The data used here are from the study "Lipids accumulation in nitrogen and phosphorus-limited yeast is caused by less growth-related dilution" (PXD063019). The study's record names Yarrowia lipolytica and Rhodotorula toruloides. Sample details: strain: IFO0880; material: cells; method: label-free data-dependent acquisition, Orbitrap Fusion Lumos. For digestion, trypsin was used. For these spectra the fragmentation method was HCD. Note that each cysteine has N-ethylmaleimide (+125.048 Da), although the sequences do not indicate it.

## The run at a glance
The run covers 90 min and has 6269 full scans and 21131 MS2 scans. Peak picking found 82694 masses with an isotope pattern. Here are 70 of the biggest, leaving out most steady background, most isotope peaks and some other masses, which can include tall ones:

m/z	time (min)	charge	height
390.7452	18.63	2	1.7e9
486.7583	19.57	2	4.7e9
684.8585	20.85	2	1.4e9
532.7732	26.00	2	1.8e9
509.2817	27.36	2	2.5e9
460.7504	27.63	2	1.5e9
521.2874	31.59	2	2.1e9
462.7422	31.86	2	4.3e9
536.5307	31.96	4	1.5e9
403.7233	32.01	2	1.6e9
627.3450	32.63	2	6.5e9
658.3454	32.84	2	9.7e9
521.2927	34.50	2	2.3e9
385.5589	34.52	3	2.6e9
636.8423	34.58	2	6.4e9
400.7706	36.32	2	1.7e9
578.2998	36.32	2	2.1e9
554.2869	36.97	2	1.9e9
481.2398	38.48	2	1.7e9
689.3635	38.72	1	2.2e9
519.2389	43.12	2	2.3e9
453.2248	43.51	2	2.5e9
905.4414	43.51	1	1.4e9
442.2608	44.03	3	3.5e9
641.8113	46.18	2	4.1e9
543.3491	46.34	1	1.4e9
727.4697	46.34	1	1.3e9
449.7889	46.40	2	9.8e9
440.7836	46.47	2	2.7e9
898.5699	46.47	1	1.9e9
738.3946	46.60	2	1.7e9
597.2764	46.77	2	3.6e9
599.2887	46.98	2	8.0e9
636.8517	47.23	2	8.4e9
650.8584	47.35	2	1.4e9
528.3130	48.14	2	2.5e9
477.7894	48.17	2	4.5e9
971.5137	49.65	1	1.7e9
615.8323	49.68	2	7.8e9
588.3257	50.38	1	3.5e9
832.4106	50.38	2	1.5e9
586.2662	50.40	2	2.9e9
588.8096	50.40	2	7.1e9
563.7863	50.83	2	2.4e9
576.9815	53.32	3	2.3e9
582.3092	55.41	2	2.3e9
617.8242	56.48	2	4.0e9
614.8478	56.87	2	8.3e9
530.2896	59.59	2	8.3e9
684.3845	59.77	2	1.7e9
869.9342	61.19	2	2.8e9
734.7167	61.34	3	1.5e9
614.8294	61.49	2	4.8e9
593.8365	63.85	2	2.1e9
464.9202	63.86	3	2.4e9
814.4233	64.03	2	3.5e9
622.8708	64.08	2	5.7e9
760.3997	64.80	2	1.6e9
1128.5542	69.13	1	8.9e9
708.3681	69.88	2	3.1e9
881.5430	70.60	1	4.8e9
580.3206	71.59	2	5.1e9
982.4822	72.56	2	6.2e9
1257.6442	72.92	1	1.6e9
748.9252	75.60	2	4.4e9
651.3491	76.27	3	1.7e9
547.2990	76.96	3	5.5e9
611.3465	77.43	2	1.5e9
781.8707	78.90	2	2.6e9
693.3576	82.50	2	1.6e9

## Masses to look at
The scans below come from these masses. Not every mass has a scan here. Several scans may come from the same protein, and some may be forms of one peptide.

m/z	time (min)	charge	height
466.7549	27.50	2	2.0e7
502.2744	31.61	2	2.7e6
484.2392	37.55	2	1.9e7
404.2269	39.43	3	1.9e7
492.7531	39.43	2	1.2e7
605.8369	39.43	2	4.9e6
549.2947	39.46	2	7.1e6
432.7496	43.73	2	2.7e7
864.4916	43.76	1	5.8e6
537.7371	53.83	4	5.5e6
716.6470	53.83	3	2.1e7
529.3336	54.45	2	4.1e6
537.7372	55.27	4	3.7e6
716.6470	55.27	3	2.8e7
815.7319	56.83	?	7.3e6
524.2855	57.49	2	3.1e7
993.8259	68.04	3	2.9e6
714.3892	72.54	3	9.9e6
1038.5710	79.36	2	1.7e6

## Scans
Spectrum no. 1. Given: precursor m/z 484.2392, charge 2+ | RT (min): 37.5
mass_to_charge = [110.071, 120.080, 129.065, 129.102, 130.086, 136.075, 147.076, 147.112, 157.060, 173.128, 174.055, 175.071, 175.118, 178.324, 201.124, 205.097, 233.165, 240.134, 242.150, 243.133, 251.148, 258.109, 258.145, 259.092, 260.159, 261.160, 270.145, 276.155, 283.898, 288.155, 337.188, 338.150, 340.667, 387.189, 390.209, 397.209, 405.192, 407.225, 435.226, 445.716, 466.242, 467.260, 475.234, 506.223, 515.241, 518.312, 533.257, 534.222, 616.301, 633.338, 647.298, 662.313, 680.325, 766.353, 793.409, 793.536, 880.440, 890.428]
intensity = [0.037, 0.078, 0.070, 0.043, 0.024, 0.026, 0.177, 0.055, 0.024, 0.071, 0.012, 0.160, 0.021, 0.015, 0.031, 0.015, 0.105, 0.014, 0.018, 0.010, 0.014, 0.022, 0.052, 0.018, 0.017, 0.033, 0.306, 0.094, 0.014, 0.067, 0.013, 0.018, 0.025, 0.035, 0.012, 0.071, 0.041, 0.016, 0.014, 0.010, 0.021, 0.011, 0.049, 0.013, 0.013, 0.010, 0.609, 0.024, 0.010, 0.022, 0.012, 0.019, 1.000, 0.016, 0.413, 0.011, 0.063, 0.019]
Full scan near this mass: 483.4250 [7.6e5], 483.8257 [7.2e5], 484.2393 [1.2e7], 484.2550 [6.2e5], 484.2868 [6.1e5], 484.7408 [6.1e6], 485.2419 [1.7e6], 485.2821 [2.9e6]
Fragment matches:
y_1: 147.112
y_2: 276.155
y_5: 533.257
y_6: 680.325
y_6++: 340.667
y_7: 793.409
y_7++: 397.209
y_8: 880.440
b_2: 175.071
b_3: 288.155
b_4: 435.226
y_1-H2O: 129.102
y_1-NH3: 130.086
y_2-H2O: 258.145
y_3-H2O: 387.189
y_5-H2O: 515.241
y_6-H2O: 662.313
b_2-H2O: 157.060
b_3-H2O: 270.145
a_2: 147.076
a_3: 260.159
a_4: 407.225
parent-H2O++: 475.234
internal-GA: 129.065
internal-SL-CO: 173.128
internal-SL: 201.124
internal-FG: 205.097
internal-LF-CO: 233.165
internal-GAE: 258.109
internal-EE: 259.092
internal-LF: 261.160
Imm-F: 120.080
Candidate sequences:
1. SSLFGAEEK, 0.99
Protein: 60Kd inner membrane protein-domain containing protein (FGENESH: predicted gene_13.25, A0A0K3CL17)

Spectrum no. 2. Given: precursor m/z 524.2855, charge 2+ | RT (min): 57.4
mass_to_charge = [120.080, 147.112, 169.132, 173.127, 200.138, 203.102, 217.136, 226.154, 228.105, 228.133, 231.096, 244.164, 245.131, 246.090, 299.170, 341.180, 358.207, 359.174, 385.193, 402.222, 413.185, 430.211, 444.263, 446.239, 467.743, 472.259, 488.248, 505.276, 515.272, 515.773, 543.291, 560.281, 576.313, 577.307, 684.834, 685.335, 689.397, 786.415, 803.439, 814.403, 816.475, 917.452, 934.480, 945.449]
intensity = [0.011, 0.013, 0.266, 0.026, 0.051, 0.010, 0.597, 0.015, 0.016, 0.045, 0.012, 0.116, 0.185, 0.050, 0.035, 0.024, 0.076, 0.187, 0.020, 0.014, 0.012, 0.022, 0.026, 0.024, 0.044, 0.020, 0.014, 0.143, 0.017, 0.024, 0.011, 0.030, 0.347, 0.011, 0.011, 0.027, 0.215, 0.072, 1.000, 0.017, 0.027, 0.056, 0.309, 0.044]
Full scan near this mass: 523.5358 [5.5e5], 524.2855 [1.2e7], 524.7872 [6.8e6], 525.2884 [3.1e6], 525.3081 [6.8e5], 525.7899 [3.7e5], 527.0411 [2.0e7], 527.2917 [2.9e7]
Fragment matches:
y_1: 147.112
y_2: 244.164
y_3: 358.207
y_4: 505.276
y_5: 576.313
y_6: 689.397
y_7: 803.439
y_7++: 402.222
y_8: 934.480
y_8++: 467.743
b_2: 245.131
b_3: 359.174
b_4: 472.259
b_5: 543.291
y_2-H2O: 226.154
y_3-NH3: 341.180
y_4-NH3: 488.248
y_7-NH3: 786.415
y_8-NH3: 917.452
a_2: 217.136
a_4: 444.263
parent-NH3++: 515.773
internal-NL-CO: 200.138
internal-NL: 228.133
internal-MN: 246.090
internal-NLA: 299.170
internal-MNLA: 430.211
internal-NLAF: 446.239
Imm-F: 120.080
Candidate sequences:
1. IMNLAFNPK, 0.99
Protein: Coatomer subunit beta' (FGENESH: predicted gene_1.424, A0A0K3C6U5)

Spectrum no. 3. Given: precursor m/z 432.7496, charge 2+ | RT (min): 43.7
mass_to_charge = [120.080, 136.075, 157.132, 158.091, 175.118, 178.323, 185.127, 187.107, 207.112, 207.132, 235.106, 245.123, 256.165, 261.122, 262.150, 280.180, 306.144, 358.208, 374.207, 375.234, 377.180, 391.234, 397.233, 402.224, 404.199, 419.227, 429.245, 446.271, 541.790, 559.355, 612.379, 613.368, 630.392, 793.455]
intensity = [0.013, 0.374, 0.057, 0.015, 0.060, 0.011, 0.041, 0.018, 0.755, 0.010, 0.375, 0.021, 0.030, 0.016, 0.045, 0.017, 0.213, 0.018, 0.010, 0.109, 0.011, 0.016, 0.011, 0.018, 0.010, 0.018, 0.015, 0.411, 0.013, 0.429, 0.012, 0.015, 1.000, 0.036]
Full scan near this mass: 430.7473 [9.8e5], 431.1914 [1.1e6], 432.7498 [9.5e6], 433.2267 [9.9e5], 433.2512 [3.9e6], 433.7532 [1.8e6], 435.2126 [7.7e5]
Fragment matches:
y_1: 175.118
y_2: 262.150
y_3: 375.234
y_4: 446.271
y_5: 559.355
y_5++: 280.180
y_6: 630.392
y_7: 793.455
y_7++: 397.233
b_2: 235.106
b_3: 306.144
b_4: 419.227
y_1-NH3: 158.091
y_2-NH3: 245.123
y_3-NH3: 358.208
y_4-NH3: 429.245
y_6-H2O: 612.379
y_6-NH3: 613.368
a_2: 207.112
a_4: 391.234
internal-AL-CO: 157.132
internal-AL: 185.127
internal-ALA: 256.165
Imm-Y: 136.075
Candidate sequences:
1. AYALALSR, 0.99
Protein: argininosuccinate lyase (FGENESH: predicted gene_17.56, A0A0K3CRK9)

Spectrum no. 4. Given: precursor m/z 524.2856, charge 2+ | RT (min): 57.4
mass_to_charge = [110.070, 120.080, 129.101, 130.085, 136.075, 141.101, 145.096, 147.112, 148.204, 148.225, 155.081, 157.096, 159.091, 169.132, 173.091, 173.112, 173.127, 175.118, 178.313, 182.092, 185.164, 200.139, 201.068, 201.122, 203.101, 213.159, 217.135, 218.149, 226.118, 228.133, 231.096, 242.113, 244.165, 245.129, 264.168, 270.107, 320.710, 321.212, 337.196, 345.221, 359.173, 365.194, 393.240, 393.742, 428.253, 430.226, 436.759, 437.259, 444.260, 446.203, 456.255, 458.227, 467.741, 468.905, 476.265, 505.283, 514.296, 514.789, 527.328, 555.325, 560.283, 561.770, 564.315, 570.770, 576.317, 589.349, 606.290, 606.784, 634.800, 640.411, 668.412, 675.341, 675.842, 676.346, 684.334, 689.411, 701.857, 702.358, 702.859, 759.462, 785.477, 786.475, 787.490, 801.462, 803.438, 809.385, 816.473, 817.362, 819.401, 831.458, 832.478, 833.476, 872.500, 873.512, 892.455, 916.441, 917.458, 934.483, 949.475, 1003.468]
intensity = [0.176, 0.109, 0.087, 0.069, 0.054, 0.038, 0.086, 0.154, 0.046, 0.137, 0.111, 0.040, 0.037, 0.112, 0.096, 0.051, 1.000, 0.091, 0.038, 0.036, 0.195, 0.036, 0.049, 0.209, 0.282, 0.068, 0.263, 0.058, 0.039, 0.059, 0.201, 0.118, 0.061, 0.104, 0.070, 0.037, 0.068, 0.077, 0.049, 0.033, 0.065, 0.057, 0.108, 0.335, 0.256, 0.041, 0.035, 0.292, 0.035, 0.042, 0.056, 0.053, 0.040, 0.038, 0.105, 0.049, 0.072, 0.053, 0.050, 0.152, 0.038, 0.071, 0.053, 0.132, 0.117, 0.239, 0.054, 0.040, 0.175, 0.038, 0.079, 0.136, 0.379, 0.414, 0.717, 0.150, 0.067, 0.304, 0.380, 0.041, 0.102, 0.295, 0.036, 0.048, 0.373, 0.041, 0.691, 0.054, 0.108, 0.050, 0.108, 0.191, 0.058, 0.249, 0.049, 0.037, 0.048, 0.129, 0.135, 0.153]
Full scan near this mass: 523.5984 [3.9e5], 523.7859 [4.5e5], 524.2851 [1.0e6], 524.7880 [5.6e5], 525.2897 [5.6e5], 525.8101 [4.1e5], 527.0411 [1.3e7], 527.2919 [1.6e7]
Same precursor as scan 2 and at about the same time. The peaks in common include that scan's y_1, y_2, y_4, y_5, y_6, y_7, y_8 and y_8++.
Fragment matches:
y_1: 147.112
y_2: 244.165
y_4: 505.283
y_5: 576.317
y_6: 689.411
y_7: 803.438
y_8: 934.483
y_8++: 467.741
b_2: 245.129
b_3: 359.173
y_1-H2O: 129.101
y_1-NH3: 130.085
y_8-NH3: 917.458
a_2: 217.135
Imm-F: 120.080
Candidate sequences:
1. IMNLAFNPK, 0.90
Protein: Coatomer subunit beta' (FGENESH: predicted gene_1.424, A0A0K3C6U5)

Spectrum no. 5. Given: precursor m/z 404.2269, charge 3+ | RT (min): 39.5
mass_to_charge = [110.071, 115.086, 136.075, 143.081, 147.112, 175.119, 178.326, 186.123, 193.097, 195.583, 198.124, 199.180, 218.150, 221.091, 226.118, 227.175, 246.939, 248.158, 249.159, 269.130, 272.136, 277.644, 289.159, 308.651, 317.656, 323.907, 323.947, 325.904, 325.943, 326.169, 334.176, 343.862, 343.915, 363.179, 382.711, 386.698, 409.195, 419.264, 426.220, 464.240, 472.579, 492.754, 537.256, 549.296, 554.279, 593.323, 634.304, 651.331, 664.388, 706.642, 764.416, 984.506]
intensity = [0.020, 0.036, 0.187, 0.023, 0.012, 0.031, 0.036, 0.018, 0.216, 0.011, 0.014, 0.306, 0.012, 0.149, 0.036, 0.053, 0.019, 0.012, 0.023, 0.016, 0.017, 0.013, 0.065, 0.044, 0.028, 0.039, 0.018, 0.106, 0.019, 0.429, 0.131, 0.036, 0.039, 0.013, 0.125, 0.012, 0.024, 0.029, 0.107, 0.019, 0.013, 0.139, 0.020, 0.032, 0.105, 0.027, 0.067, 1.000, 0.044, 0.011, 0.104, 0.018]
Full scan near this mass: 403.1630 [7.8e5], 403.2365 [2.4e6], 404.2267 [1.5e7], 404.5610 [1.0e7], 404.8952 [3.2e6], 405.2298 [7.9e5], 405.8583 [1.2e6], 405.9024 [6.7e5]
Fragment matches:
y_1: 175.119
y_2: 289.159
y_3: 426.220
y_4: 554.279
y_4++: 277.644
y_5: 651.331
y_5++: 326.169
y_6: 764.416
y_6++: 382.711
y_7++: 464.240
y_8: 984.506
y_8++: 492.754
y_9++: 549.296
b_2: 227.175
y_2-NH3: 272.136
y_3-NH3: 409.195
y_4-NH3: 537.256
y_4-NH3++: 269.130
y_5-NH3: 634.304
y_5-NH3++: 317.656
a_2: 199.180
internal-GY-CO: 193.097
internal-PQ-CO: 198.124
internal-GY: 221.091
internal-PQ: 226.118
internal-LGY: 334.176
internal-PQH: 363.179
Imm-H: 110.071
Imm-Y: 136.075
Candidate sequences:
1. LLGYLPQHNR, 0.99
Protein: Coatomer subunit beta' (FGENESH: predicted gene_1.424, A0A0K3C6U5)

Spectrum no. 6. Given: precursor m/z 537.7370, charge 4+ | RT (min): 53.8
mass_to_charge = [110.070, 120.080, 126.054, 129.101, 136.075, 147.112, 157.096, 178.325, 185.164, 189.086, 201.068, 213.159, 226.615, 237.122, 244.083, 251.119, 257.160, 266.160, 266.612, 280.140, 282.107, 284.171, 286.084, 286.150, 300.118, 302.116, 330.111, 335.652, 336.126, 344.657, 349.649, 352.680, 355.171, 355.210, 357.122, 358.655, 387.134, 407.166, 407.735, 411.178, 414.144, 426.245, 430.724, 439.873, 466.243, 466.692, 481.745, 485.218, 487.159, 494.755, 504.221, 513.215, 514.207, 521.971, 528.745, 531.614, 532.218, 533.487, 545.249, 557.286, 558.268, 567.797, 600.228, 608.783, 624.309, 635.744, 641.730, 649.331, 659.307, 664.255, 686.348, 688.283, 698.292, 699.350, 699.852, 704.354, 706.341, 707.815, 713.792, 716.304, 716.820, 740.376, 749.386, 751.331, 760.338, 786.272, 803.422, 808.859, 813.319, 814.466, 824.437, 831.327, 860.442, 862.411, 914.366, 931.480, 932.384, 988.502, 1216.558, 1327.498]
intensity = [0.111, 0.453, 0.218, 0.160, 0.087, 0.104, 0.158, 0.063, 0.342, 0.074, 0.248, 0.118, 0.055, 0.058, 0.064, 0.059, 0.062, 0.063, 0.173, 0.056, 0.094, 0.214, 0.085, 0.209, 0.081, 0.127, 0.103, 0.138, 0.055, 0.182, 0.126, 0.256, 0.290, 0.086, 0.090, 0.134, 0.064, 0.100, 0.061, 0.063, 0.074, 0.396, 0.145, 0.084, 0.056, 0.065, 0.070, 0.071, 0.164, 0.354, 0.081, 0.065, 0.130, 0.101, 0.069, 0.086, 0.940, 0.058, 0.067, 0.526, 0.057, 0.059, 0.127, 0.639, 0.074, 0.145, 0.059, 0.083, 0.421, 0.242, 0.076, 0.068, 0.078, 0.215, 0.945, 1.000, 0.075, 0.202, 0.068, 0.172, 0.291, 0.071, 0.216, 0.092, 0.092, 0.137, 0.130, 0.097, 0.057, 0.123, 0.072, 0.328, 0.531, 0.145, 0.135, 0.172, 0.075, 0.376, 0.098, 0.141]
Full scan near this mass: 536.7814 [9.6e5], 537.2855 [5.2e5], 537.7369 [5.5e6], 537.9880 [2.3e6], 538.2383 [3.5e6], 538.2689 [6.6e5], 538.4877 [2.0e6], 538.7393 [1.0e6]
Fragment matches:
y_1: 147.112
y_2: 284.171
y_3: 355.210
y_4: 426.245
y_5: 557.286
y_6: 704.354
y_6++: 352.680
y_7: 803.422
y_8: 860.442
y_8++: 430.724
y_9: 931.480
y_9++: 466.243
y_10: 988.502
y_10++: 494.755
y_11: 1216.558
y_11++: 608.783
y_12++: 659.307
y_12+++: 439.873
y_13++: 716.820
y_14++: 760.338
b_2: 286.150
b_3: 514.207
y_1-H2O: 129.101
y_2-H2O: 266.160
y_13-H2O++: 707.815
y_14-H2O++: 751.331
internal-GV: 157.096
internal-AAH: 280.140
internal-CG: 286.084
internal-TC-CO: 302.116
internal-TC: 330.111
internal-CGA: 357.122
internal-TCG: 387.134
internal-MAAH: 411.178
internal-CGAG: 414.144
Imm-H: 110.070
Imm-F: 120.080
Candidate sequences:
1. RECP[Oxidation]SDTCGAGVFMAAHK as its M+2 isotope, 0.99
Protein: BY PROTMAP: gi|472583611|gb|EMS21244.1| small subunit ribosomal protein S27Ae [Rhodosporidium toruloides NP11] gi|647396970|emb|CDR39730.1| RHTO0S04e08350g1_1 [Rhodosporidium toruloides] (FGENESH: predicted gene_1.339, A0A0K3C6J0)

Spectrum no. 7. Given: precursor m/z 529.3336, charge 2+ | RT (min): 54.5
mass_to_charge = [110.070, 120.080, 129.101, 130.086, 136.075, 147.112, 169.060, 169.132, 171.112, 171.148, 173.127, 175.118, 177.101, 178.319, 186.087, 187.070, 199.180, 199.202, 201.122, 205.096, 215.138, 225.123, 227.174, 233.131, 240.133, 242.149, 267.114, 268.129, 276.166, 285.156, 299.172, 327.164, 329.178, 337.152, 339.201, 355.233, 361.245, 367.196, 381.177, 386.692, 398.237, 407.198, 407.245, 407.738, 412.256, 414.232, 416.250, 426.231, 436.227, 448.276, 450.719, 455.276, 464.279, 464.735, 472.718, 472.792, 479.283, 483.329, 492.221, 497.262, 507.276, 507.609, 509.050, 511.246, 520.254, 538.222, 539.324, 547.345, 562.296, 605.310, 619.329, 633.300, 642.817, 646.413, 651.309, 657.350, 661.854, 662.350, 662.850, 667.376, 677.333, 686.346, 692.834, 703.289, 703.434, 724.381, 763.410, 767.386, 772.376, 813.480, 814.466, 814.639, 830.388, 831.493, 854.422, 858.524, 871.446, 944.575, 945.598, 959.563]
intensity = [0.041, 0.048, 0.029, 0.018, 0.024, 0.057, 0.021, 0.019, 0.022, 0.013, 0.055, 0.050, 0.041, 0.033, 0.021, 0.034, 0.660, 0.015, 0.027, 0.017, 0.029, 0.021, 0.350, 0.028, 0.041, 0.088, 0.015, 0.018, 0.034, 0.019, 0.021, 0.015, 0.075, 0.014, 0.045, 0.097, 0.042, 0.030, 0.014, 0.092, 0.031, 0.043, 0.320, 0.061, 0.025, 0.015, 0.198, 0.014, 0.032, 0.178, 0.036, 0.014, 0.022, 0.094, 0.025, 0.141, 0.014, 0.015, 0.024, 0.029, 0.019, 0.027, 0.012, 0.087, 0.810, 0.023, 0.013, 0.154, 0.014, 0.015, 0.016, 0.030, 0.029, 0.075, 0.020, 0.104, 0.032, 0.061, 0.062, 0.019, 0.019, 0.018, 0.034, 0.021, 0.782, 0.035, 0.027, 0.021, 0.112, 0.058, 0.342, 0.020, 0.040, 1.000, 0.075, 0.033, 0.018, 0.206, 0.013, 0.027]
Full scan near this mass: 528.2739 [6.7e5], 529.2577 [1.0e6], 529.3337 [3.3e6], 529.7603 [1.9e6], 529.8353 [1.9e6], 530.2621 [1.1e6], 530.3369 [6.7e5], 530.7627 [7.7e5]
Fragment matches:
y_1: 147.112
y_3: 361.245
y_4: 448.276
y_5: 547.345
y_6: 646.413
y_7: 703.434
y_8: 831.493
y_8++: 416.250
y_9: 944.575
y_9++: 472.792
b_2: 227.174
b_3: 355.233
b_4: 412.256
y_1-H2O: 129.101
y_1-NH3: 130.086
y_8-H2O: 813.480
y_8-NH3: 814.466
y_8-H2O++: 407.245
y_8-NH3++: 407.738
y_9-NH3++: 464.279
a_2: 199.180
internal-QG: 186.087
internal-TL: 215.138
internal-LQ: 242.149
internal-QGV: 285.156
internal-LQG: 299.172
internal-LQGV: 398.237
Candidate sequences:
1. ILQGVVSTLK, 0.99
Protein: argininosuccinate lyase (FGENESH: predicted gene_17.56, A0A0K3CRK9)

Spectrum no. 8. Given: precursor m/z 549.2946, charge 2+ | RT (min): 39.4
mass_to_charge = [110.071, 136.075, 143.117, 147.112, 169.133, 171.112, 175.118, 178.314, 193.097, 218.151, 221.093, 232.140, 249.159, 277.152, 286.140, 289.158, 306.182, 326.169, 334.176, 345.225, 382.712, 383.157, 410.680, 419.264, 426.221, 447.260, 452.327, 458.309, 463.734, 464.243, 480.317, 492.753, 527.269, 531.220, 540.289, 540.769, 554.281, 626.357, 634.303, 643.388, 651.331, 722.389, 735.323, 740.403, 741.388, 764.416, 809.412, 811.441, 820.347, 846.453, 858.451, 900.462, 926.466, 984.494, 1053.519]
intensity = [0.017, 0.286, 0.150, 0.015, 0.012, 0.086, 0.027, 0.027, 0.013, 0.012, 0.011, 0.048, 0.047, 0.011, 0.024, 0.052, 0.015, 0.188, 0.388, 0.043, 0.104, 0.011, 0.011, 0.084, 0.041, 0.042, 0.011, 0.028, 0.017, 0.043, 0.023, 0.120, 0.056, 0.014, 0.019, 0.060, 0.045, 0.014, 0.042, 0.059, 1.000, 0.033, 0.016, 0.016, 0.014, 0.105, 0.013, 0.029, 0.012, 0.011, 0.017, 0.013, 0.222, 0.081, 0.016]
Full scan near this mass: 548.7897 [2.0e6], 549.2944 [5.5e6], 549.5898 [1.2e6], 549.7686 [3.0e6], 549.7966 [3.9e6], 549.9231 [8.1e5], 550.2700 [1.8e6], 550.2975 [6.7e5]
Against scan 5, this peptide measures about 113.08 Da lighter. Shared peaks include scan 5's y_4, y_5, y_5++, y_6, y_6++, y_7++, y_8 and y_8++.
Fragment matches:
y_1: 175.118
y_3: 426.221
y_4: 554.281
y_5: 651.331
y_5++: 326.169
y_6: 764.416
y_6++: 382.712
y_7++: 464.243
y_8: 984.494
y_8++: 492.753
b_2: 171.112
b_3: 334.176
b_4: 447.260
y_5-NH3: 634.303
a_2: 143.117
a_3: 306.182
a_4: 419.264
parent-H2O++: 540.289
internal-GY-CO: 193.097
internal-GY: 221.093
internal-YL-CO: 249.159
internal-YL: 277.152
Imm-H: 110.071
Imm-Y: 136.075
Candidate sequences:
1. LGYLPQHNR, 0.99
Protein: Coatomer subunit beta' (FGENESH: predicted gene_1.424, A0A0K3C6U5)

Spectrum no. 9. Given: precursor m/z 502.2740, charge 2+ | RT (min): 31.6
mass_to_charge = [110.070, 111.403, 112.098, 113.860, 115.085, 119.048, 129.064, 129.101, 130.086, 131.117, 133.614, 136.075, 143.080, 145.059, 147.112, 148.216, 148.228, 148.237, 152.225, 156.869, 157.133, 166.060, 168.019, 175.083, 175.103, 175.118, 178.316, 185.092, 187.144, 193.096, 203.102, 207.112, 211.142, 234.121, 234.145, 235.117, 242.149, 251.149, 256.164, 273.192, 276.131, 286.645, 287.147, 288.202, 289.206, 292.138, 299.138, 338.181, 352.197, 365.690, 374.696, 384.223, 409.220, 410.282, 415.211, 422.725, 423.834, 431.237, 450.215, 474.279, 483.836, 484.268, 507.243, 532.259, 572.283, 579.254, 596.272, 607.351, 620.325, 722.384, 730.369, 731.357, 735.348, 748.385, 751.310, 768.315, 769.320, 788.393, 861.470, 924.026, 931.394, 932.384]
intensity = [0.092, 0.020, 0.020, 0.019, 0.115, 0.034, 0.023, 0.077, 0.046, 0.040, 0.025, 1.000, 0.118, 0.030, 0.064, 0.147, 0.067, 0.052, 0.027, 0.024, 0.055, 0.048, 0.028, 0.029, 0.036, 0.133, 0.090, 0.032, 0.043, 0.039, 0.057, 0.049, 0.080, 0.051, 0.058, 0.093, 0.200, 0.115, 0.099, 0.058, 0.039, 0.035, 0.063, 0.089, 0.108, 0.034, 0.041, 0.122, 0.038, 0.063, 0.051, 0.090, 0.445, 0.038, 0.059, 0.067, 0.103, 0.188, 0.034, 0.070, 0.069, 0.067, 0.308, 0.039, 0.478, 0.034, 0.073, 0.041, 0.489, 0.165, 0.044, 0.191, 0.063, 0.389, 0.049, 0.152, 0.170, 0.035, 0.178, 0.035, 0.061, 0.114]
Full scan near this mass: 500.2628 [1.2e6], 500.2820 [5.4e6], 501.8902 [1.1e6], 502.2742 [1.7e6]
Fragment matches:
y_1: 147.112
y_2: 234.145
y_4: 450.215
y_5: 507.243
y_6: 620.325
y_7: 748.385
y_7++: 374.696
y_8: 861.470
y_8++: 431.237
b_2: 143.080
b_3: 256.164
b_4: 384.223
y_1-H2O: 129.101
y_1-NH3: 130.086
y_7-H2O: 730.369
y_7-NH3: 731.357
y_7-H2O++: 365.690
y_8-NH3++: 422.725
a_2: 115.085
Candidate sequences:
1. AALQIGESSK, 0.50
2. AALQLGESSK, 0.50
Protein: Coatomer subunit beta' (FGENESH: predicted gene_1.424, A0A0K3C6U5)

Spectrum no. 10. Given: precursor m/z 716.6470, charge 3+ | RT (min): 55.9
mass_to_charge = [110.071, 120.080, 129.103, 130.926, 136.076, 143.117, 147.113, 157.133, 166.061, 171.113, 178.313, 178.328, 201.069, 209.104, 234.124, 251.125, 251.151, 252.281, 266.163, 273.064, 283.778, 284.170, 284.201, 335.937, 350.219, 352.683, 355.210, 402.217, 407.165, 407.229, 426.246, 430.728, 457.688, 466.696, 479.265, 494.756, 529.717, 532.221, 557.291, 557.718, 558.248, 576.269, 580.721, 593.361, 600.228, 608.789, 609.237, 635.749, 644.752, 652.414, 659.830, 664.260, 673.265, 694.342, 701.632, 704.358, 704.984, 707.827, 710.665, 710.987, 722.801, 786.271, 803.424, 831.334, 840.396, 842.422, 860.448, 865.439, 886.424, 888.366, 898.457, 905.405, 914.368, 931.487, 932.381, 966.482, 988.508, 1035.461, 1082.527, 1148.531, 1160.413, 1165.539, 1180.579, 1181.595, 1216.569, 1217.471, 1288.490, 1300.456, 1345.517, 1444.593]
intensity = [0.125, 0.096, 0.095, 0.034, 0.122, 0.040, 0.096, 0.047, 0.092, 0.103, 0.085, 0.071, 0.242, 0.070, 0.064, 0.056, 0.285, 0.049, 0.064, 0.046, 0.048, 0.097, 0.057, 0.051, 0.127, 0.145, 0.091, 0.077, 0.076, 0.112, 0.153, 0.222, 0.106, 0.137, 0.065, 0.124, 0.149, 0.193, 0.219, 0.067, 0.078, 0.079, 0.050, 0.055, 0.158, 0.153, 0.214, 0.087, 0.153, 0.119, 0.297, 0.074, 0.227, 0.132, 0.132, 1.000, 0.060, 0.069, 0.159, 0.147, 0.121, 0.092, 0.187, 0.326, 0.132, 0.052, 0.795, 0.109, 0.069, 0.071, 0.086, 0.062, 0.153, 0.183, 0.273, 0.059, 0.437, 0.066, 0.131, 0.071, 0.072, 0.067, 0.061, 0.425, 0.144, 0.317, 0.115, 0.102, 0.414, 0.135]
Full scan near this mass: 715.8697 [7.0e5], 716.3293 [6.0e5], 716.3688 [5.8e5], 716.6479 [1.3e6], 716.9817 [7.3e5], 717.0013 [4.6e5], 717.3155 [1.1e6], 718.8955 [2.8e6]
Fragment matches:
y_1: 147.113
y_2: 284.170
y_3: 355.210
y_4: 426.246
y_5: 557.291
y_6: 704.358
y_6++: 352.683
y_7: 803.424
y_7++: 402.217
y_8: 860.448
y_8++: 430.728
y_9: 931.487
y_10: 988.508
y_10++: 494.756
y_11: 1216.569
y_11++: 608.789
y_1-H2O: 129.103
y_2-H2O: 266.163
y_13-H2O++: 707.827
Imm-H: 110.071
Imm-F: 120.080
Candidate sequences:
1. RECP[Oxidation]SDTCGAGVFMAAHK as its M+2 isotope, 0.90
Protein: BY PROTMAP: gi|472583611|gb|EMS21244.1| small subunit ribosomal protein S27Ae [Rhodosporidium toruloides NP11] gi|647396970|emb|CDR39730.1| RHTO0S04e08350g1_1 [Rhodosporidium toruloides] (FGENESH: predicted gene_1.339, A0A0K3C6J0)

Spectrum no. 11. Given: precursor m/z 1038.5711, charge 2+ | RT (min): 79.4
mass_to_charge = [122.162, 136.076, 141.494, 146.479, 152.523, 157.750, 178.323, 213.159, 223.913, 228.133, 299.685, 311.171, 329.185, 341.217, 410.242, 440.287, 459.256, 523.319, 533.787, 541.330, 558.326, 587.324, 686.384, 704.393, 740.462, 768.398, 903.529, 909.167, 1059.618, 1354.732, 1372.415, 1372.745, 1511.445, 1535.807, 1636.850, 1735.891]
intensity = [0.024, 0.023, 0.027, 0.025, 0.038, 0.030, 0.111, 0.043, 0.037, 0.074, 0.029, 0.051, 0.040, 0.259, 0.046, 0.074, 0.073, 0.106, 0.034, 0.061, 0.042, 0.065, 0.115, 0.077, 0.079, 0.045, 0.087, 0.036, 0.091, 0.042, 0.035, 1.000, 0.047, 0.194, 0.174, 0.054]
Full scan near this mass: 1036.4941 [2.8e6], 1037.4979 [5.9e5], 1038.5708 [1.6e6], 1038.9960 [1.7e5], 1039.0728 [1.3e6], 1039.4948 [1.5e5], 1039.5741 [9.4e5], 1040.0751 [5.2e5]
Fragment matches:
y_8: 740.462
y_9: 903.529
y_11: 1059.618
y_14: 1372.745
y_15: 1535.807
y_15++: 768.398
y_16: 1636.850
b_2: 213.159
b_3: 341.217
b_4: 440.287
b_5: 541.330
b_6: 704.393
y_14-H2O: 1354.732
b_5-H2O: 523.319
b_6-H2O: 686.384
internal-VQ: 228.133
Imm-Y: 136.076
Candidate sequences:
1. LVQVTYPTDGVYGGPLLGVK, 0.90
Protein: Coatomer subunit beta' (FGENESH: predicted gene_1.424, A0A0K3C6U5)

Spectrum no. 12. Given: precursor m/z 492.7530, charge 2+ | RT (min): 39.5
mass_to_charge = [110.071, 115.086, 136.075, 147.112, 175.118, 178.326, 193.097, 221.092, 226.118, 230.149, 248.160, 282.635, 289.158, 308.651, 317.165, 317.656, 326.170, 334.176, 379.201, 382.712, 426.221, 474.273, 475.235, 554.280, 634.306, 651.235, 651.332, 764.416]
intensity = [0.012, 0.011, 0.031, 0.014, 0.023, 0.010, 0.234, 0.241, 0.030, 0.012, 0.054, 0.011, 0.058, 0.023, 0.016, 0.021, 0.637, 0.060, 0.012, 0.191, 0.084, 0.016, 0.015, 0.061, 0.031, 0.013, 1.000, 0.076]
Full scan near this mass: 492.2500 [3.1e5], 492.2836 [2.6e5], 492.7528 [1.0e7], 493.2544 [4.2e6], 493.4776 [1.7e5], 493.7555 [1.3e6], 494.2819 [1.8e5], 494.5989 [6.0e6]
Against scan 8, the neutral mass is about 113.08 Da lighter. The peaks in common include that scan's y_1, y_3, y_4, y_5, y_5++, y_6 and y_6++. Moved by the same mass: scan 8's b_3 to 221.092 (b_2 here), b_4 to 334.176 (b_3 here).
Fragment matches:
y_1: 175.118
y_2: 289.158
y_3: 426.221
y_4: 554.280
y_5: 651.332
y_5++: 326.170
y_6: 764.416
y_6++: 382.712
b_2: 221.092
b_3: 334.176
y_5-NH3: 634.306
y_5-NH3++: 317.656
a_2: 193.097
internal-PQ: 226.118
Imm-H: 110.071
Imm-Y: 136.075
Candidate sequences:
1. GYLPQHNR, 0.99
Protein: Coatomer subunit beta' (FGENESH: predicted gene_1.424, A0A0K3C6U5)

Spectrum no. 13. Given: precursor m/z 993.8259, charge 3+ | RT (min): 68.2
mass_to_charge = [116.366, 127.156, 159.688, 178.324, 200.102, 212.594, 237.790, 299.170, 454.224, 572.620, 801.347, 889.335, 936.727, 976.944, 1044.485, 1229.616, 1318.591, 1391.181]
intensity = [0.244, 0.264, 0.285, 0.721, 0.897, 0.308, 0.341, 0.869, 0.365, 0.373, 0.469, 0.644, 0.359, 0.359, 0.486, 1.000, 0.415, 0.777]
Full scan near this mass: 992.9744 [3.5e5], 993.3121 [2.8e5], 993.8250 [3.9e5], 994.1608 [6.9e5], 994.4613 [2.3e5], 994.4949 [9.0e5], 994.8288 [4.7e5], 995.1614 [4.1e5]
Fragment matches: no ion series assigned
Candidate sequences: unknown

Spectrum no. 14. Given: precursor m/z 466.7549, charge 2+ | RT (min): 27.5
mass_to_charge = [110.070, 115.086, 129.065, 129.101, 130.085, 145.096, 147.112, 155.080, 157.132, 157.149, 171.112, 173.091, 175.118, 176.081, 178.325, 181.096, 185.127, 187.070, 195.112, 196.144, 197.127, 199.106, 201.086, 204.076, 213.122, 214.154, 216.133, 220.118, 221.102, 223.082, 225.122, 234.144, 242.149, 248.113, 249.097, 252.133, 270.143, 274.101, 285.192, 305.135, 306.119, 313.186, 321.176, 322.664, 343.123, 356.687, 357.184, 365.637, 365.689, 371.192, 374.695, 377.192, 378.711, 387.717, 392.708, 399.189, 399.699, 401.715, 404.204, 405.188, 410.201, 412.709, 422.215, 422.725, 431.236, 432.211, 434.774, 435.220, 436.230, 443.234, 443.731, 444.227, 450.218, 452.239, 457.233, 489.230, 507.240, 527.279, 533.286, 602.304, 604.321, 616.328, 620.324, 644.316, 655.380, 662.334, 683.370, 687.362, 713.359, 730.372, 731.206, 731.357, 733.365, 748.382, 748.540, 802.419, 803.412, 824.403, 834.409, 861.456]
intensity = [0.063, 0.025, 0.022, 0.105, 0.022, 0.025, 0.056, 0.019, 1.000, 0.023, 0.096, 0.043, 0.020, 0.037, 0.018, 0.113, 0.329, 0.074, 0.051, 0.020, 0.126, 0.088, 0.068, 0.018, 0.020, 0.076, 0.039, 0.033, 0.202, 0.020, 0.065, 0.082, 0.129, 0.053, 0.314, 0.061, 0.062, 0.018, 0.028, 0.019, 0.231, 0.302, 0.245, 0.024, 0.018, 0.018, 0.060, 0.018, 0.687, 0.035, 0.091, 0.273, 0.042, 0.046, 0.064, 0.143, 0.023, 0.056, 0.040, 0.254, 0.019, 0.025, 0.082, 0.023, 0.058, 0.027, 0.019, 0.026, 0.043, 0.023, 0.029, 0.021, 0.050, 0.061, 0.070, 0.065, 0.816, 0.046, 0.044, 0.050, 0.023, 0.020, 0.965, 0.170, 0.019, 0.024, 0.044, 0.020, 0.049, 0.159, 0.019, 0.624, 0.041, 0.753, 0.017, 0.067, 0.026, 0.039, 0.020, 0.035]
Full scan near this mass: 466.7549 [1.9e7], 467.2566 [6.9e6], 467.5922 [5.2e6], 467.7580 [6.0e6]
Fragment matches:
y_1: 147.112
y_2: 234.144
y_3: 321.176
y_4: 450.218
y_5: 507.240
y_6: 620.324
y_7: 748.382
y_7++: 374.695
y_8: 861.456
y_8++: 431.236
b_2: 185.127
b_3: 313.186
y_1-H2O: 129.101
y_1-NH3: 130.085
y_2-H2O: 216.133
y_4-H2O: 432.211
y_5-H2O: 489.230
y_7-H2O: 730.372
y_7-NH3: 731.357
y_7-H2O++: 365.689
y_8-NH3++: 422.725
a_2: 157.132
a_3: 285.192
internal-IG: 171.112
internal-GE: 187.070
internal-LQ-CO: 214.154
internal-LQ: 242.149
internal-GES: 274.101
Candidate sequences:
1. ALQIGESSK, 0.50
2. ALQLGESSK, 0.50
Protein: Coatomer subunit beta' (FGENESH: predicted gene_1.424, A0A0K3C6U5)

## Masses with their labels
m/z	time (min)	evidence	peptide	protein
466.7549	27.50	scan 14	ALQIGESSK (I or L uncertain)	Coatomer subunit beta' (A0A0K3C6U5)
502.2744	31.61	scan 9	AALQIGESSK (I or L uncertain)	Coatomer subunit beta' (A0A0K3C6U5)
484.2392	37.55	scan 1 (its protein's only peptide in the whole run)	SSLFGAEEK	60Kd inner membrane protein-domain containing protein (A0A0K3CL17) (rests on one peptide)
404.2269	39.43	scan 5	LLGYLPQHNR	Coatomer subunit beta' (A0A0K3C6U5)
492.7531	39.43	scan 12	GYLPQHNR	Coatomer subunit beta' (A0A0K3C6U5)
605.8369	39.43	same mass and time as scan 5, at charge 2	LLGYLPQHNR	Coatomer subunit beta' (A0A0K3C6U5)
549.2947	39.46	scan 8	LGYLPQHNR	Coatomer subunit beta' (A0A0K3C6U5)
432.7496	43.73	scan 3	AYALALSR	argininosuccinate lyase (A0A0K3CRK9)
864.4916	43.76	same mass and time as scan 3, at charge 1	AYALALSR	argininosuccinate lyase (A0A0K3CRK9)
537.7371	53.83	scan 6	RECP[Oxidation]SDTCGAGVFMAAHK as its M+2 isotope	BY PROTMAP: gi|472583611|gb|EMS21244.1| small subunit ribosomal protein S27Ae [Rhodosporidium toruloides NP11] gi|647396970|emb|CDR39730.1| RHTO0S04e08350g1_1 [Rhodosporidium toruloides] (A0A0K3C6J0)
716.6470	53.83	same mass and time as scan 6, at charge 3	RECP[Oxidation]SDTCGAGVFMAAHK as its M+2 isotope	BY PROTMAP: gi|472583611|gb|EMS21244.1| small subunit ribosomal protein S27Ae [Rhodosporidium toruloides NP11] gi|647396970|emb|CDR39730.1| RHTO0S04e08350g1_1 [Rhodosporidium toruloides] (A0A0K3C6J0)
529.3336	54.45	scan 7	ILQGVVSTLK	argininosuccinate lyase (A0A0K3CRK9)
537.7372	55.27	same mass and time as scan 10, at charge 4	RECP[Oxidation]SDTCGAGVFMAAHK as its M+2 isotope	BY PROTMAP: gi|472583611|gb|EMS21244.1| small subunit ribosomal protein S27Ae [Rhodosporidium toruloides NP11] gi|647396970|emb|CDR39730.1| RHTO0S04e08350g1_1 [Rhodosporidium toruloides] (A0A0K3C6J0)
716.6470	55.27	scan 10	RECP[Oxidation]SDTCGAGVFMAAHK as its M+2 isotope	BY PROTMAP: gi|472583611|gb|EMS21244.1| small subunit ribosomal protein S27Ae [Rhodosporidium toruloides NP11] gi|647396970|emb|CDR39730.1| RHTO0S04e08350g1_1 [Rhodosporidium toruloides] (A0A0K3C6J0)
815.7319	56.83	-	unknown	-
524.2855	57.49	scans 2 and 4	IMNLAFNPK	Coatomer subunit beta' (A0A0K3C6U5)
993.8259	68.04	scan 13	unknown	-
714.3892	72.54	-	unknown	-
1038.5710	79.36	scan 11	LVQVTYPTDGVYGGPLLGVK	Coatomer subunit beta' (A0A0K3C6U5)

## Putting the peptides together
- Scans 2, 4, 5, 8, 9, 11, 12 and 14: 7 peptides of Coatomer subunit beta' (FGENESH: predicted gene_1.424, A0A0K3C6U5). These scans cover residues 144-152, 423-442, 563-572 and 734-743 of its 900 residues.
- Scans 3 and 7: 2 peptides of argininosuccinate lyase (FGENESH: predicted gene_17.56, A0A0K3CRK9). These scans cover residues 45-52 and 349-358 of its 468 residues.